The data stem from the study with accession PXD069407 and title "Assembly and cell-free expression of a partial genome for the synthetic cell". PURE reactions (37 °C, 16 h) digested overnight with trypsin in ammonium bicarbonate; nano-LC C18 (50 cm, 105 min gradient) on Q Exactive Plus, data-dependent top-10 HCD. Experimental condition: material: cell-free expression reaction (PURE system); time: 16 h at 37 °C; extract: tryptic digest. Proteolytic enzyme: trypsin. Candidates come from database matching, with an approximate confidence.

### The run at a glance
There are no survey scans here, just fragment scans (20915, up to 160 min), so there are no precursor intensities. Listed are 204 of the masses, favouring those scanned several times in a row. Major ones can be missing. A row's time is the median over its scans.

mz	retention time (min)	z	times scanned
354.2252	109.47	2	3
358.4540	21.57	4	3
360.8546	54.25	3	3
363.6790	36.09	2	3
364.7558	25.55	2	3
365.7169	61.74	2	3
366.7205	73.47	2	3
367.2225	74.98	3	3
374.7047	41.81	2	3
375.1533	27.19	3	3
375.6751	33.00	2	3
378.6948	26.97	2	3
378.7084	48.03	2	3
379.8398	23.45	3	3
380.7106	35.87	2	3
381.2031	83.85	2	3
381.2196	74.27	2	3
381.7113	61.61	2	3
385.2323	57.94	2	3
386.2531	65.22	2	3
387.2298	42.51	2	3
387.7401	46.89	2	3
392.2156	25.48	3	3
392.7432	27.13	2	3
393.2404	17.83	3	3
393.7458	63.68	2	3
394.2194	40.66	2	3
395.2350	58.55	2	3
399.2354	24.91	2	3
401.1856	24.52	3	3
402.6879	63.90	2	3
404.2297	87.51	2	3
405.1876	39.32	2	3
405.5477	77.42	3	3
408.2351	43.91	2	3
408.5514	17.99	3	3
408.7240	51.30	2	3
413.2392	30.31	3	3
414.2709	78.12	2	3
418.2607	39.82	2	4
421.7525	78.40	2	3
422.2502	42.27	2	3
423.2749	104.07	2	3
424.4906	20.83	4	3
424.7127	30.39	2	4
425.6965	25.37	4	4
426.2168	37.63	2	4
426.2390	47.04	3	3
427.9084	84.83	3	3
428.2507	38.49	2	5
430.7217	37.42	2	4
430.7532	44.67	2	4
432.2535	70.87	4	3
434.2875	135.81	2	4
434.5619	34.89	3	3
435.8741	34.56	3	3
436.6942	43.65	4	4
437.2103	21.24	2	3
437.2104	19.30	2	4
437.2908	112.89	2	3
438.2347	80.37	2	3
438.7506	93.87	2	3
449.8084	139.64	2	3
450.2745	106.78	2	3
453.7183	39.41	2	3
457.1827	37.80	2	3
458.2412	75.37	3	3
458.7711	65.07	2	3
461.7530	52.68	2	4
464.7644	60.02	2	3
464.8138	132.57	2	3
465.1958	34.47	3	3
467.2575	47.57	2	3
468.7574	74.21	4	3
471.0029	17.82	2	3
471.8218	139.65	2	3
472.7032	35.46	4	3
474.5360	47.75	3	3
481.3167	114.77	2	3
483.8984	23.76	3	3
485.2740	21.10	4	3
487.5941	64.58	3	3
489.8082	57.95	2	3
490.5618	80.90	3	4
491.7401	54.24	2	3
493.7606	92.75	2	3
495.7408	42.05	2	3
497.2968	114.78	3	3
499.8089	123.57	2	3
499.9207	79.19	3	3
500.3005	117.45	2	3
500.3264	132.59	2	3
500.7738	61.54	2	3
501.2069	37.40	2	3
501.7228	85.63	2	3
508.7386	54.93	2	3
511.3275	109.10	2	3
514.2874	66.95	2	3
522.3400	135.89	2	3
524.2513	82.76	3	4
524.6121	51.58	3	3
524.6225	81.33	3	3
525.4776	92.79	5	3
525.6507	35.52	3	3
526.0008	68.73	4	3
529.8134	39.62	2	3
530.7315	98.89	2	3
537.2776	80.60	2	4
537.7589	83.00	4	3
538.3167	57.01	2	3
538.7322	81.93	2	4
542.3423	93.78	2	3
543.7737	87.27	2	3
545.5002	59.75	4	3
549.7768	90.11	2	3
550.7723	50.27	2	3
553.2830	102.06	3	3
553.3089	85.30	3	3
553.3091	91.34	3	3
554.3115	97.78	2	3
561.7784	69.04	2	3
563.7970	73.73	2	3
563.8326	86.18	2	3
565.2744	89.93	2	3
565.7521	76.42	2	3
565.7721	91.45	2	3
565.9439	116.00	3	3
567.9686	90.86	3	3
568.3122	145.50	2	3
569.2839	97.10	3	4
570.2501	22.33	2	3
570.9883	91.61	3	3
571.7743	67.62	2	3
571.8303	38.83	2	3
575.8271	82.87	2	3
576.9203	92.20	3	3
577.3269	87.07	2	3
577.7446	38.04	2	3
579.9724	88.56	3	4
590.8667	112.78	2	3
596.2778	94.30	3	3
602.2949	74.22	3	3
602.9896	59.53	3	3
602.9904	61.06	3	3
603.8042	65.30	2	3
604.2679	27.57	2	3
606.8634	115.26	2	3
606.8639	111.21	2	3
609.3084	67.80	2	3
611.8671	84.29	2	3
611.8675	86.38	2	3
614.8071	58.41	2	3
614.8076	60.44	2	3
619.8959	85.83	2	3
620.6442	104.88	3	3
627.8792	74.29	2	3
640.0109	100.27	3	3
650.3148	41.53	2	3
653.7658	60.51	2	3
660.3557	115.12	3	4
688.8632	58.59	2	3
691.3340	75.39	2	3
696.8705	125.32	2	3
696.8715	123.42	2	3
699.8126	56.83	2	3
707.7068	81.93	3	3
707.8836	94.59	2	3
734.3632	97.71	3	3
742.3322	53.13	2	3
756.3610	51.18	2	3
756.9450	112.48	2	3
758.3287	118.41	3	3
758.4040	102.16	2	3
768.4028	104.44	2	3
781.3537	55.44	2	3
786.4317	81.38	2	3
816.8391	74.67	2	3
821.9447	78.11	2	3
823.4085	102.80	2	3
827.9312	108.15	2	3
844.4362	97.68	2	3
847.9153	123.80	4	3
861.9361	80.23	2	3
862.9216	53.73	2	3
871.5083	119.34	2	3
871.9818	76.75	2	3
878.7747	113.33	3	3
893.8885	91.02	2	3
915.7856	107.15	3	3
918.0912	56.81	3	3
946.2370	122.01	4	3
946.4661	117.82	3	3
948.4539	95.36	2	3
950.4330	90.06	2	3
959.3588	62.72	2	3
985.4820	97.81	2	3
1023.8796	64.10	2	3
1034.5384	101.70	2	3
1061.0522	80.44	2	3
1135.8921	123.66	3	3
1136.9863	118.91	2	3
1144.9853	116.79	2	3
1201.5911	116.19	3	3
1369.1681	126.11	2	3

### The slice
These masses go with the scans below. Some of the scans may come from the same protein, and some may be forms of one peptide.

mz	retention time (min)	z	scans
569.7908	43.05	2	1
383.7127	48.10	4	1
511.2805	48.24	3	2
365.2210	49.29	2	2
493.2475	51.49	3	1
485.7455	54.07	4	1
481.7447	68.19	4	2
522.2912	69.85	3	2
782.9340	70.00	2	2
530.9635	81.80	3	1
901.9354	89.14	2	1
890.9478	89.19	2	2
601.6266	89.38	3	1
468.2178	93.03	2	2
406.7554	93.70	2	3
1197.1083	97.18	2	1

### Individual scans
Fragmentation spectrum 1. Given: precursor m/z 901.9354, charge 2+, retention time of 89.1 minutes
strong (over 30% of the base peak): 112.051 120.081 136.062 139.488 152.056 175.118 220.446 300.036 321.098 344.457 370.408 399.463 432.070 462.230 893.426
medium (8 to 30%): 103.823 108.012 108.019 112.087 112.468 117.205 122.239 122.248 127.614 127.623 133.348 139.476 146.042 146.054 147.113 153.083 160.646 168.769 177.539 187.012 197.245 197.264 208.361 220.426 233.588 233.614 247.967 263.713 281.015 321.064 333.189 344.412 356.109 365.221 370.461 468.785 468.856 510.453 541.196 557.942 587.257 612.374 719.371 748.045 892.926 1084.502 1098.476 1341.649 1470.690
Proposed sequence: no reliable match

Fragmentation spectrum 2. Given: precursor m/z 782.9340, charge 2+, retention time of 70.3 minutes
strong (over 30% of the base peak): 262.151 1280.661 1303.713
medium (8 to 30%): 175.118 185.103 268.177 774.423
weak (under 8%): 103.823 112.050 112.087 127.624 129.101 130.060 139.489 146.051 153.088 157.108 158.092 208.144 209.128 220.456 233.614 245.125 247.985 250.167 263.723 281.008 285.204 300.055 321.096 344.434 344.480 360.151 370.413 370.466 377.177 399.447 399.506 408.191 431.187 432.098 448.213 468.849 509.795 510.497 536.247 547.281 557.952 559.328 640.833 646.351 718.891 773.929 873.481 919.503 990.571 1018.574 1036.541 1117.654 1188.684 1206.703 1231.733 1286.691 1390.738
Proposed sequence: KRPFYQVVVADSR
Confidence: 99%
Lower-ranked matches: none in contention
What each peak is: 1303.713 = b(11) | 262.151 = y(2) | 1280.661 = y(11) | 175.118 = y(1) | 774.423 = prec-NH3(2+) | 268.177 = b(2)-NH3 | 285.204 = b(2) | 1286.691 = b(11)-NH3 | 1117.654 = b(9) | 245.125 = y(2)-NH3 | 158.092 = y(1)-NH3 | 112.087 = immonium R-NH3 | 1018.574 = b(8) | 773.929 = prec-H2O(2+) | 157.108 = y(1)-H2O | 1188.684 = b(10) | 919.503 = b(7) | 1036.541 = y(9) | 640.833 = y(11)(2+) | 547.281 = y(5) | 509.795 = b(8)(2+) | 431.187 = y(4)-NH3 | 377.177 = y(3) | 718.891 = y(12)(2+) | 646.351 = y(6) | 873.481 = y(8) | 1390.738 = b(12) | 408.191 = internal PFY | 360.151 = y(3)-NH3 | 559.328 = b(9)(2+) | 536.247 = internal PFYQ | 448.213 = y(4)

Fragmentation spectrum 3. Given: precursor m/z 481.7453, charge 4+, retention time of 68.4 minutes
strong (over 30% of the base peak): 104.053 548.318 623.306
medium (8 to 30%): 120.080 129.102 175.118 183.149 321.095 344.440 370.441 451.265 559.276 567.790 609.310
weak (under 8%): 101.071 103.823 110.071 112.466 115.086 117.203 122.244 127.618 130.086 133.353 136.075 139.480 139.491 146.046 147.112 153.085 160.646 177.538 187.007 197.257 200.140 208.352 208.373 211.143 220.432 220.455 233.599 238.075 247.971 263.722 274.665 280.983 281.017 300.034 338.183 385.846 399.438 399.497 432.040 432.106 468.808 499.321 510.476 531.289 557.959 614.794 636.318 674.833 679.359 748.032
Proposed sequence: SGGGVRRGFEGGQMPLYR
Confidence: 90%
Lower-ranked matches: none in contention
What each peak is: 548.318 = y(4) | 104.053 = immonium M | 623.306 = b(13)(2+) | 451.265 = y(3) | 559.276 = b(12)(2+) | 175.118 = y(1) | 120.080 = immonium F | 183.149 = internal PL-CO | 338.183 = y(2) | 211.143 = internal PL | 136.075 = immonium Y | 101.071 = immonium Q | 531.289 = y(4)-NH3 | 679.359 = y(5) | 614.794 = b(13)-NH3(2+) | 274.665 = y(4)(2+)

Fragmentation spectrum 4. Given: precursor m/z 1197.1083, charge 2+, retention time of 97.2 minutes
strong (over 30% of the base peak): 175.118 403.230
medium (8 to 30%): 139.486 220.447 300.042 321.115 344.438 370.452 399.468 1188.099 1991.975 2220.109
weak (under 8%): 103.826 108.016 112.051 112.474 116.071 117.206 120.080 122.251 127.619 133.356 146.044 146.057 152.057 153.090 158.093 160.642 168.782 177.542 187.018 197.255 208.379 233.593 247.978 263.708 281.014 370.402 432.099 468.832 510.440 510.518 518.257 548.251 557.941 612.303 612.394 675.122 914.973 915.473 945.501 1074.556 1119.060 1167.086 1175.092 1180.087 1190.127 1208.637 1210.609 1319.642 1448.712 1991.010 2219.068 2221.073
Proposed sequence: VGFFNPIASEKEEGTRLDLDR
Confidence: 90%
Lower-ranked matches: none in contention
What each peak is: 175.118 = y(1) | 403.230 = y(3) | 1188.099 = prec-H2O(2+) | 2220.109 = y(19)-NH3 | 2219.068 = b(20) | 120.080 = immonium F | 1991.010 = b(18) | 945.501 = y(8) | 915.473 = b(9)-H2O | 1448.712 = b(13) | 1074.556 = y(9) | 548.251 = b(5)-NH3 | 1119.060 = y(19)(2+) | 914.973 = y(16)(2+) | 1319.642 = b(12) | 518.257 = y(4) | 158.093 = y(1)-NH3

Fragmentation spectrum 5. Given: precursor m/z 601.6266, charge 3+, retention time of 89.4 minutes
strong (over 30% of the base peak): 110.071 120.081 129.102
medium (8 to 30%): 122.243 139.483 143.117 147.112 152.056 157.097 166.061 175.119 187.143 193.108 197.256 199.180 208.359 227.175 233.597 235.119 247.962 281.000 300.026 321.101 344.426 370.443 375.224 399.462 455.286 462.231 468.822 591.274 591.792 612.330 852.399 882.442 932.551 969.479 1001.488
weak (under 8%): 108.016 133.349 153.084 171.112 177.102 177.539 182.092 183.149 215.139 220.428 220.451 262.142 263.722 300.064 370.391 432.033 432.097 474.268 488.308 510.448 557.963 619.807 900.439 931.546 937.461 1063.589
Proposed sequence: VGFFNPIASEKEEGTR with a sodium ion in place of a proton (+21.982 Da); the site is not settled
Confidence: 40%
Lower-ranked matches: none in contention
What each peak is: 120.081 = immonium F | 129.102 = a(2) | 852.399 = y(15)(2+) | 591.274 = y(5) | 175.119 = y(1) | 462.231 = y(4) | 157.097 = b(2) | 619.807 = y(11)(2+)

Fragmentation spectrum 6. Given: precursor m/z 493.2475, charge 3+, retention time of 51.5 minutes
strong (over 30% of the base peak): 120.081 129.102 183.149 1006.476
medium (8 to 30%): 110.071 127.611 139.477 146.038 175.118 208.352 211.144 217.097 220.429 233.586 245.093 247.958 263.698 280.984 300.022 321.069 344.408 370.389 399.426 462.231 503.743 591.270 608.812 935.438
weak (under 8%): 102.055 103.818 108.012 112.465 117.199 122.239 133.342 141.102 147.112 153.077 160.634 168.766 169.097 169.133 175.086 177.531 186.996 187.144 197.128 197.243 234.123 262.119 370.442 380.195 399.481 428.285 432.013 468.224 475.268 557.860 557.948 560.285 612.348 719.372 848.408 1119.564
Proposed sequence: FNPIASEKEEGTR
Confidence: 99%
Lower-ranked matches: none in contention
What each peak is: 120.081 = immonium F | 1006.476 = y(9) | 608.812 = y(11)(2+) | 175.118 = y(1) | 503.743 = y(9)(2+) | 935.438 = y(8) | 591.270 = y(5) | 462.231 = y(4) | 245.093 = b(2)-NH3 | 560.285 = y(10)(2+) | 262.119 = b(2) | 468.224 = y(8)(2+) | 848.408 = y(7) | 719.372 = y(6) | 102.055 = immonium E | 234.123 = a(2) | 1119.564 = y(10)

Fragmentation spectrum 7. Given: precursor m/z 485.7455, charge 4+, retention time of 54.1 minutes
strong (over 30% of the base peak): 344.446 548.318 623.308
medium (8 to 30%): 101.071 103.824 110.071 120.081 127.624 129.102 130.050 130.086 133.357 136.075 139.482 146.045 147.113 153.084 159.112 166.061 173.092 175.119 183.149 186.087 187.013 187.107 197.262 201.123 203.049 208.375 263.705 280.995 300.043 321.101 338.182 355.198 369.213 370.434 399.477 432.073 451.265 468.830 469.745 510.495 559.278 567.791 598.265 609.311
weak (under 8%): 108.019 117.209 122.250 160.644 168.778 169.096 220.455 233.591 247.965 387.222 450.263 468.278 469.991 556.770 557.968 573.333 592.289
Against scan 3, this peptide measures about 16.00 Da heavier. Recurring here: scan 3's b(12)(2+), b(13)(2+), y(1), y(2), y(3) and y(4).
Proposed sequence: SGGGVRRGFEGGQM[Oxidation]PLYR
Confidence: 90%
Lower-ranked matches: none in contention
What each peak is: 548.318 = y(4) | 623.308 = b(13)(2+) | 175.119 = y(1) | 559.278 = b(12)(2+) | 101.071 = immonium Q | 355.198 = b(8)-H2O(2+) | 136.075 = immonium Y | 469.745 = prec-CH4SO(4+) | 451.265 = y(3) | 338.182 = y(2) | 120.081 = immonium F

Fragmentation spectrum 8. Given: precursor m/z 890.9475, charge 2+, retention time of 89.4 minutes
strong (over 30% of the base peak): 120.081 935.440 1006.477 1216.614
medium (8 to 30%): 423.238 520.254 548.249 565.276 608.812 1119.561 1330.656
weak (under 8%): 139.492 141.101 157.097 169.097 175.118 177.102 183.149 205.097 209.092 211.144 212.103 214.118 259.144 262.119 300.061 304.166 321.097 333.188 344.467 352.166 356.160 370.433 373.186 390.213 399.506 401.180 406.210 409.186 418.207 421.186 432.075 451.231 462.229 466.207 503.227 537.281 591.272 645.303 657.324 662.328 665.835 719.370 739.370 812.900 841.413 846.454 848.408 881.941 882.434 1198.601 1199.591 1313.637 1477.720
Compared with scan 6, the neutral mass is about 303.16 Da heavier. Recurring here: scan 6's y(4), y(5), y(6), y(7), y(8), y(9), y(10) and y(11)(2+). Moved by the same mass: scan 6's b(2) to 565.276 (b(5) here).
Proposed sequence: VGFFNPIASEKEEGTR
Confidence: 99%
Lower-ranked matches: none in contention
What each peak is: 1216.614 = y(11) | 120.081 = immonium F | 1006.477 = y(9) | 935.440 = y(8) | 608.812 = y(11)(2+) | 1330.656 = y(12) | 548.249 = b(5)-NH3 | 1119.561 = y(10) | 423.238 = a(4) | 565.276 = b(5) | 462.229 = y(4) | 591.272 = y(5) | 882.434 = prec-NH3(2+) | 183.149 = internal PI-CO | 466.207 = internal GFFN | 665.835 = y(12)(2+) | 409.186 = internal FFN | 304.166 = b(3) | 537.281 = a(5) | 848.408 = y(7) | 175.118 = y(1) | 719.370 = y(6) | 333.188 = y(3) | 1477.720 = y(13) | 451.231 = b(4) | 1199.591 = y(11)-NH3 | 262.119 = internal FN | 352.166 = internal GFF | 211.144 = internal PI | 645.303 = b(6)-NH3 | 841.413 = y(15)(2+) | 1313.637 = y(12)-NH3 | 1198.601 = y(11)-H2O | 739.370 = y(13)(2+) | 205.097 = internal GF | 812.900 = y(14)(2+) | 157.097 = b(2) | 881.941 = prec-H2O(2+) | 177.102 = internal GF-CO | 657.324 = y(12)-NH3(2+) | 846.454 = b(8) | 662.328 = b(6) | 212.103 = internal NP

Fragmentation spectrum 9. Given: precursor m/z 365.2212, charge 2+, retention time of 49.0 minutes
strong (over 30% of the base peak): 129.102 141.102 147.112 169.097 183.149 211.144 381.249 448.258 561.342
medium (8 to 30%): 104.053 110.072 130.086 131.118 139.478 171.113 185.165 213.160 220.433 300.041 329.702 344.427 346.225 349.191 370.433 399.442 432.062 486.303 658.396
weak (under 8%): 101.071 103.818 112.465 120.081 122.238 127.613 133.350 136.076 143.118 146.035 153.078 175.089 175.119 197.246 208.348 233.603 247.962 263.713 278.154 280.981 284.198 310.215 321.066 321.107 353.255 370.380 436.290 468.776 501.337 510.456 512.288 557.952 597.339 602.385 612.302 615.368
Proposed sequence: LAPVMAK
Confidence: 75%
Lower-ranked matches: ALPVMAK (confidence 10%)
The peaks leave doubt about the order of one residue pair.
What each peak is for the leading candidate: 448.258 = y(4) | 147.112 = y(1) | 129.102 = y(1)-H2O | 381.249 = b(4) | 349.191 = y(3) | 130.086 = y(1)-NH3 | 104.053 = immonium M | 512.288 = b(5) | 353.255 = a(4)

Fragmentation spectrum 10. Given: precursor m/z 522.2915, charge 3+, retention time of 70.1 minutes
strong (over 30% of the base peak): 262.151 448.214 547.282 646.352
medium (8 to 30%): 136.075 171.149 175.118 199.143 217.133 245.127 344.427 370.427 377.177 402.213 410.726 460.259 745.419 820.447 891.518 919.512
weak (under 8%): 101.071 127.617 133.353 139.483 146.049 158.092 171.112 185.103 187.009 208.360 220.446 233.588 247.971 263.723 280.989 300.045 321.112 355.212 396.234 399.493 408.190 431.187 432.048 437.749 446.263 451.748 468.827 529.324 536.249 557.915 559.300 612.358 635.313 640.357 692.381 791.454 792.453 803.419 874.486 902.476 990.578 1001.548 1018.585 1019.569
The same neutral mass as scan 2, in a different charge state and at about the same time. Recurring here: scan 2's b(7), b(8), y(1), y(2), y(3), y(4), y(5) and y(6).
Proposed sequence: KRPFYQVVVADSR
Confidence: 99%
Lower-ranked matches: none in contention
What each peak is: 547.282 = y(5) | 646.352 = y(6) | 448.214 = y(4) | 262.151 = y(2) | 136.075 = immonium Y | 919.512 = b(7) | 171.149 = internal VV-CO | 820.447 = b(6) | 891.518 = a(7) | 402.213 = b(6)-NH3(2+) | 745.419 = y(7) | 199.143 = internal VV | 377.177 = y(3) | 460.259 = b(7)(2+) | 410.726 = b(6)(2+) | 245.127 = y(2)-NH3 | 175.118 = y(1) | 1018.585 = b(8) | 451.748 = b(7)-NH3(2+) | 101.071 = immonium Q | 536.249 = internal PFYQ | 529.324 = b(4) | 792.453 = a(6) | 902.476 = b(7)-NH3 | 158.092 = y(1)-NH3 | 1001.548 = b(8)-NH3 | 408.190 = internal PFY | 692.381 = b(5) | 171.112 = internal VA | 431.187 = y(4)-NH3 | 803.419 = b(6)-NH3 | 635.313 = internal PFYQV

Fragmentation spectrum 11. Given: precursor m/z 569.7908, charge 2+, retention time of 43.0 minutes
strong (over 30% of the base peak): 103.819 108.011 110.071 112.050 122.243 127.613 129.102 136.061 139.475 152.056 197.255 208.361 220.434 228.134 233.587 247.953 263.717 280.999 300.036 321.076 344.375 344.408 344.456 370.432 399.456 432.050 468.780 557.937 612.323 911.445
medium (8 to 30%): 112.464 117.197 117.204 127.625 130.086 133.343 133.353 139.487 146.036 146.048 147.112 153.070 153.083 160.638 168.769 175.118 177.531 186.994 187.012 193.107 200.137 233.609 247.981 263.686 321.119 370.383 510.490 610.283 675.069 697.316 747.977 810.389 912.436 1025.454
Proposed sequence: LNTLSPAEGSK with a sodium ion in place of a proton (+21.982 Da); the site is not settled
Confidence: 40%
Lower-ranked matches: none in contention
What each peak is: 911.445 = y(9) | 129.102 = y(1)-H2O | 228.134 = b(2) | 147.112 = y(1) | 610.283 = y(6) | 810.389 = y(8) | 130.086 = y(1)-NH3 | 697.316 = y(7) | 200.137 = a(2)

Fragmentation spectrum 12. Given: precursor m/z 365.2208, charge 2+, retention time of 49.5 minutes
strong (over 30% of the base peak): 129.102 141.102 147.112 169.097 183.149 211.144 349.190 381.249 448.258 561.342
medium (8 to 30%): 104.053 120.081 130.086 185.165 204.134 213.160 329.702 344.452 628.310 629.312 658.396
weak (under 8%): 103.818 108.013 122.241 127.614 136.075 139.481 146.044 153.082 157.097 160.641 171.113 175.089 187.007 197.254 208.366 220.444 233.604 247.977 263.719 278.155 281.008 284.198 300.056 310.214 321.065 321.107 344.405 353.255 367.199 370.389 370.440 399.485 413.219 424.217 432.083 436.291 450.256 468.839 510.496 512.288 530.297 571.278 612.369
Proposed sequence: LAPVMAK
Confidence: 75%
Lower-ranked matches: ALPVMAK (confidence 15%)
The peaks leave doubt about the order of one residue pair.
What each peak is for the leading candidate: 448.258 = y(4) | 147.112 = y(1) | 129.102 = y(1)-H2O | 381.249 = b(4) | 349.190 = y(3) | 130.086 = y(1)-NH3 | 104.053 = immonium M | 512.288 = b(5) | 353.255 = a(4)

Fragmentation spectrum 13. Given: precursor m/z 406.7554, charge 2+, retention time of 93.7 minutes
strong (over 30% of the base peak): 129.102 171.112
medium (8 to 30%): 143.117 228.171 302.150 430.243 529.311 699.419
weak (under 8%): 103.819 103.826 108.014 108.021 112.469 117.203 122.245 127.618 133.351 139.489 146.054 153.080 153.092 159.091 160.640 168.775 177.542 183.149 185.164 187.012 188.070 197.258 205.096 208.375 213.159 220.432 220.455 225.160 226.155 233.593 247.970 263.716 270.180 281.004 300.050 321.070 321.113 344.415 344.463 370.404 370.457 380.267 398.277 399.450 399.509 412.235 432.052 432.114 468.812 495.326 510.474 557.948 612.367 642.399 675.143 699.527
Proposed sequence: no confident match

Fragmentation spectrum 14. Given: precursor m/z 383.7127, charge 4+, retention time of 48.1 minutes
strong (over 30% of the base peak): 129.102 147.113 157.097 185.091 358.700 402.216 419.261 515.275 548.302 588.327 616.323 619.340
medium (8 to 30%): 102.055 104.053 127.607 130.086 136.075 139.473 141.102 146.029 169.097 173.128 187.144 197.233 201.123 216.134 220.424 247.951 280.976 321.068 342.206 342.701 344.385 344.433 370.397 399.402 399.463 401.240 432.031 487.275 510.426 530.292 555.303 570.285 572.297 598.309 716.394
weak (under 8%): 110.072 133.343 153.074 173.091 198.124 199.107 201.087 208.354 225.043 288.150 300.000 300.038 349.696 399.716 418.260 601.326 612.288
Proposed sequence: MRLNTLSPAEGSKK
Confidence: 99%
Lower-ranked matches: none in contention
What each peak is: 129.102 = y(1)-H2O | 616.323 = b(5) | 619.340 = y(6) | 157.097 = internal SP-CO | 358.700 = y(7)(2+) | 419.261 = y(4) | 548.302 = y(5) | 515.275 = b(4) | 185.091 = internal SP | 588.327 = a(5) | 402.216 = y(8)(2+) | 147.113 = y(1) | 141.102 = internal PA-CO | 598.309 = b(5)-H2O | 169.097 = internal PA | 130.086 = y(1)-NH3 | 104.053 = immonium M | 530.292 = y(5)-H2O | 102.055 = immonium E | 216.134 = internal SK | 570.285 = internal PAEGSK | 716.394 = y(7) | 201.123 = b(3)(2+) | 349.696 = y(7)-H2O(2+) | 601.326 = y(6)-H2O | 288.150 = b(2) | 399.716 = b(7)-H2O(2+) | 173.091 = internal AE-CO | 198.124 = internal SK-H2O | 201.087 = internal AE

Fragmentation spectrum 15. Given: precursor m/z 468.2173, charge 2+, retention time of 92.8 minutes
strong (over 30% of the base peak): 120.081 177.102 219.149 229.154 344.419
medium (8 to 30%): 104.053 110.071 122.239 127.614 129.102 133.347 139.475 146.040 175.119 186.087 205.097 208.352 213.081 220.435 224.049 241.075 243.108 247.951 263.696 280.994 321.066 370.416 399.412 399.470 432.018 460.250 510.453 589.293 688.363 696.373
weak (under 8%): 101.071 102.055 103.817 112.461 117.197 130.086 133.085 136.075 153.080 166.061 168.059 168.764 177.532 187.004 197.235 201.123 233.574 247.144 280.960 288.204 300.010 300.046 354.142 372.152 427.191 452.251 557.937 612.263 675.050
Proposed sequence: no peptide assigned

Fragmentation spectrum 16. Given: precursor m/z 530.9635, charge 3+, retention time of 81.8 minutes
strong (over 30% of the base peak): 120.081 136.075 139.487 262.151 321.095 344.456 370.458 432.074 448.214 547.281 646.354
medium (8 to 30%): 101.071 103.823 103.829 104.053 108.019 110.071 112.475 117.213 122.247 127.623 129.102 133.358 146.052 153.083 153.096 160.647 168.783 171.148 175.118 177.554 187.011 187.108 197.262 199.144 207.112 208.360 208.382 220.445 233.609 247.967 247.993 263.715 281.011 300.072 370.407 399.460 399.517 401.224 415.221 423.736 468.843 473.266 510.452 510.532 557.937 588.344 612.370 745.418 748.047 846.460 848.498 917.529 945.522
Proposed sequence: no peptide assigned

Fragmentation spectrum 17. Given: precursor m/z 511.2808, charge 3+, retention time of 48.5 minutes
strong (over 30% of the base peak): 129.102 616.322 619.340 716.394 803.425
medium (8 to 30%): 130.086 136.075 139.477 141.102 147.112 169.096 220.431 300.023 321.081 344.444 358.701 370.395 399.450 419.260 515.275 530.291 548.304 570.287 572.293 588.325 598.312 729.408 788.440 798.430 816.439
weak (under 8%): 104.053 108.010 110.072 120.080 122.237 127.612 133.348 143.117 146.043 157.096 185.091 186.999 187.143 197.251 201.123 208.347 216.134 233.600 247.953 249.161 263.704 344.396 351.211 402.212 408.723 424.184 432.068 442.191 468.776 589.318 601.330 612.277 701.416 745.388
The same neutral mass as scan 14, at another charge and at about the same time. The peaks in common include scan 14's b(5), y(1), y(4), y(5), y(6), y(7), y(7)(2+) and y(8)(2+).
Proposed sequence: MRLNTLSPAEGSKK
Confidence: 99%
Lower-ranked matches: none in contention
What each peak is: 616.322 = b(5) | 716.394 = y(7) | 129.102 = y(1)-H2O | 619.340 = y(6) | 803.425 = y(8) | 548.304 = y(5) | 598.312 = b(5)-H2O | 419.260 = y(4) | 816.439 = b(7) | 358.701 = y(7)(2+) | 515.275 = b(4) | 570.287 = internal PAEGSK | 588.325 = a(5) | 169.096 = internal PA | 147.112 = y(1) | 729.408 = b(6) | 141.102 = internal PA-CO | 130.086 = y(1)-NH3 | 798.430 = b(7)-H2O | 530.291 = y(5)-H2O | 788.440 = a(7) | 157.096 = internal SP-CO | 185.091 = internal SP | 442.191 = internal PAEGS | 104.053 = immonium M | 408.723 = b(7)(2+) | 201.123 = b(3)(2+) | 701.416 = a(6) | 216.134 = internal SK | 402.212 = y(8)(2+) | 601.330 = y(6)-H2O

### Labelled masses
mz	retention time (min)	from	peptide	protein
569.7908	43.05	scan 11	LNTLSPAEGSK + a sodium ion in place of a proton (+21.982 Da) (site open) (only a guess)	rplO, if the peptide is right
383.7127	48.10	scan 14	MRLNTLSPAEGSKK	rplO
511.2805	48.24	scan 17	MRLNTLSPAEGSKK	rplO
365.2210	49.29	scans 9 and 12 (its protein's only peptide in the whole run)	LAPVMAK (uncertain)	glpA, if the peptide is right (rests on one peptide)
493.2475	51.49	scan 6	FNPIASEKEEGTR	rpsP
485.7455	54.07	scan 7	SGGGVRRGFEGGQM[Oxidation]PLYR	rplO
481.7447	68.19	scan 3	SGGGVRRGFEGGQMPLYR	rplO
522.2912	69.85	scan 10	KRPFYQVVVADSR	rpsP
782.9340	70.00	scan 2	KRPFYQVVVADSR	rpsP
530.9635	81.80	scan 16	no label	-
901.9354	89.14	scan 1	no label	-
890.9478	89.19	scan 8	VGFFNPIASEKEEGTR	rpsP
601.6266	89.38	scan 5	VGFFNPIASEKEEGTR, carrying a sodium ion in place of a proton (+21.982 Da) at an undetermined site (only a guess)	rpsP, if the peptide is right
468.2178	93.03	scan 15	no label	-
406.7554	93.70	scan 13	no label	-
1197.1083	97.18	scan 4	VGFFNPIASEKEEGTRLDLDR	rpsP

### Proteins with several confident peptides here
- Scans 2, 4, 6, 8 and 10: 4 peptides of Small ribosomal subunit protein bS16 (rpsP, P0A7T5, Escherichia coli). These scans cover residues 13-25 and 36-56 of its 82 residues. Scan 5 may belong here too.
- Scans 3, 7, 14 and 17: 2 peptides of Large ribosomal subunit protein uL15 (rplO, P02413, Escherichia coli). These scans cover residues 1-14 and 42-59 of its 144 residues. Scan 11 may belong here too.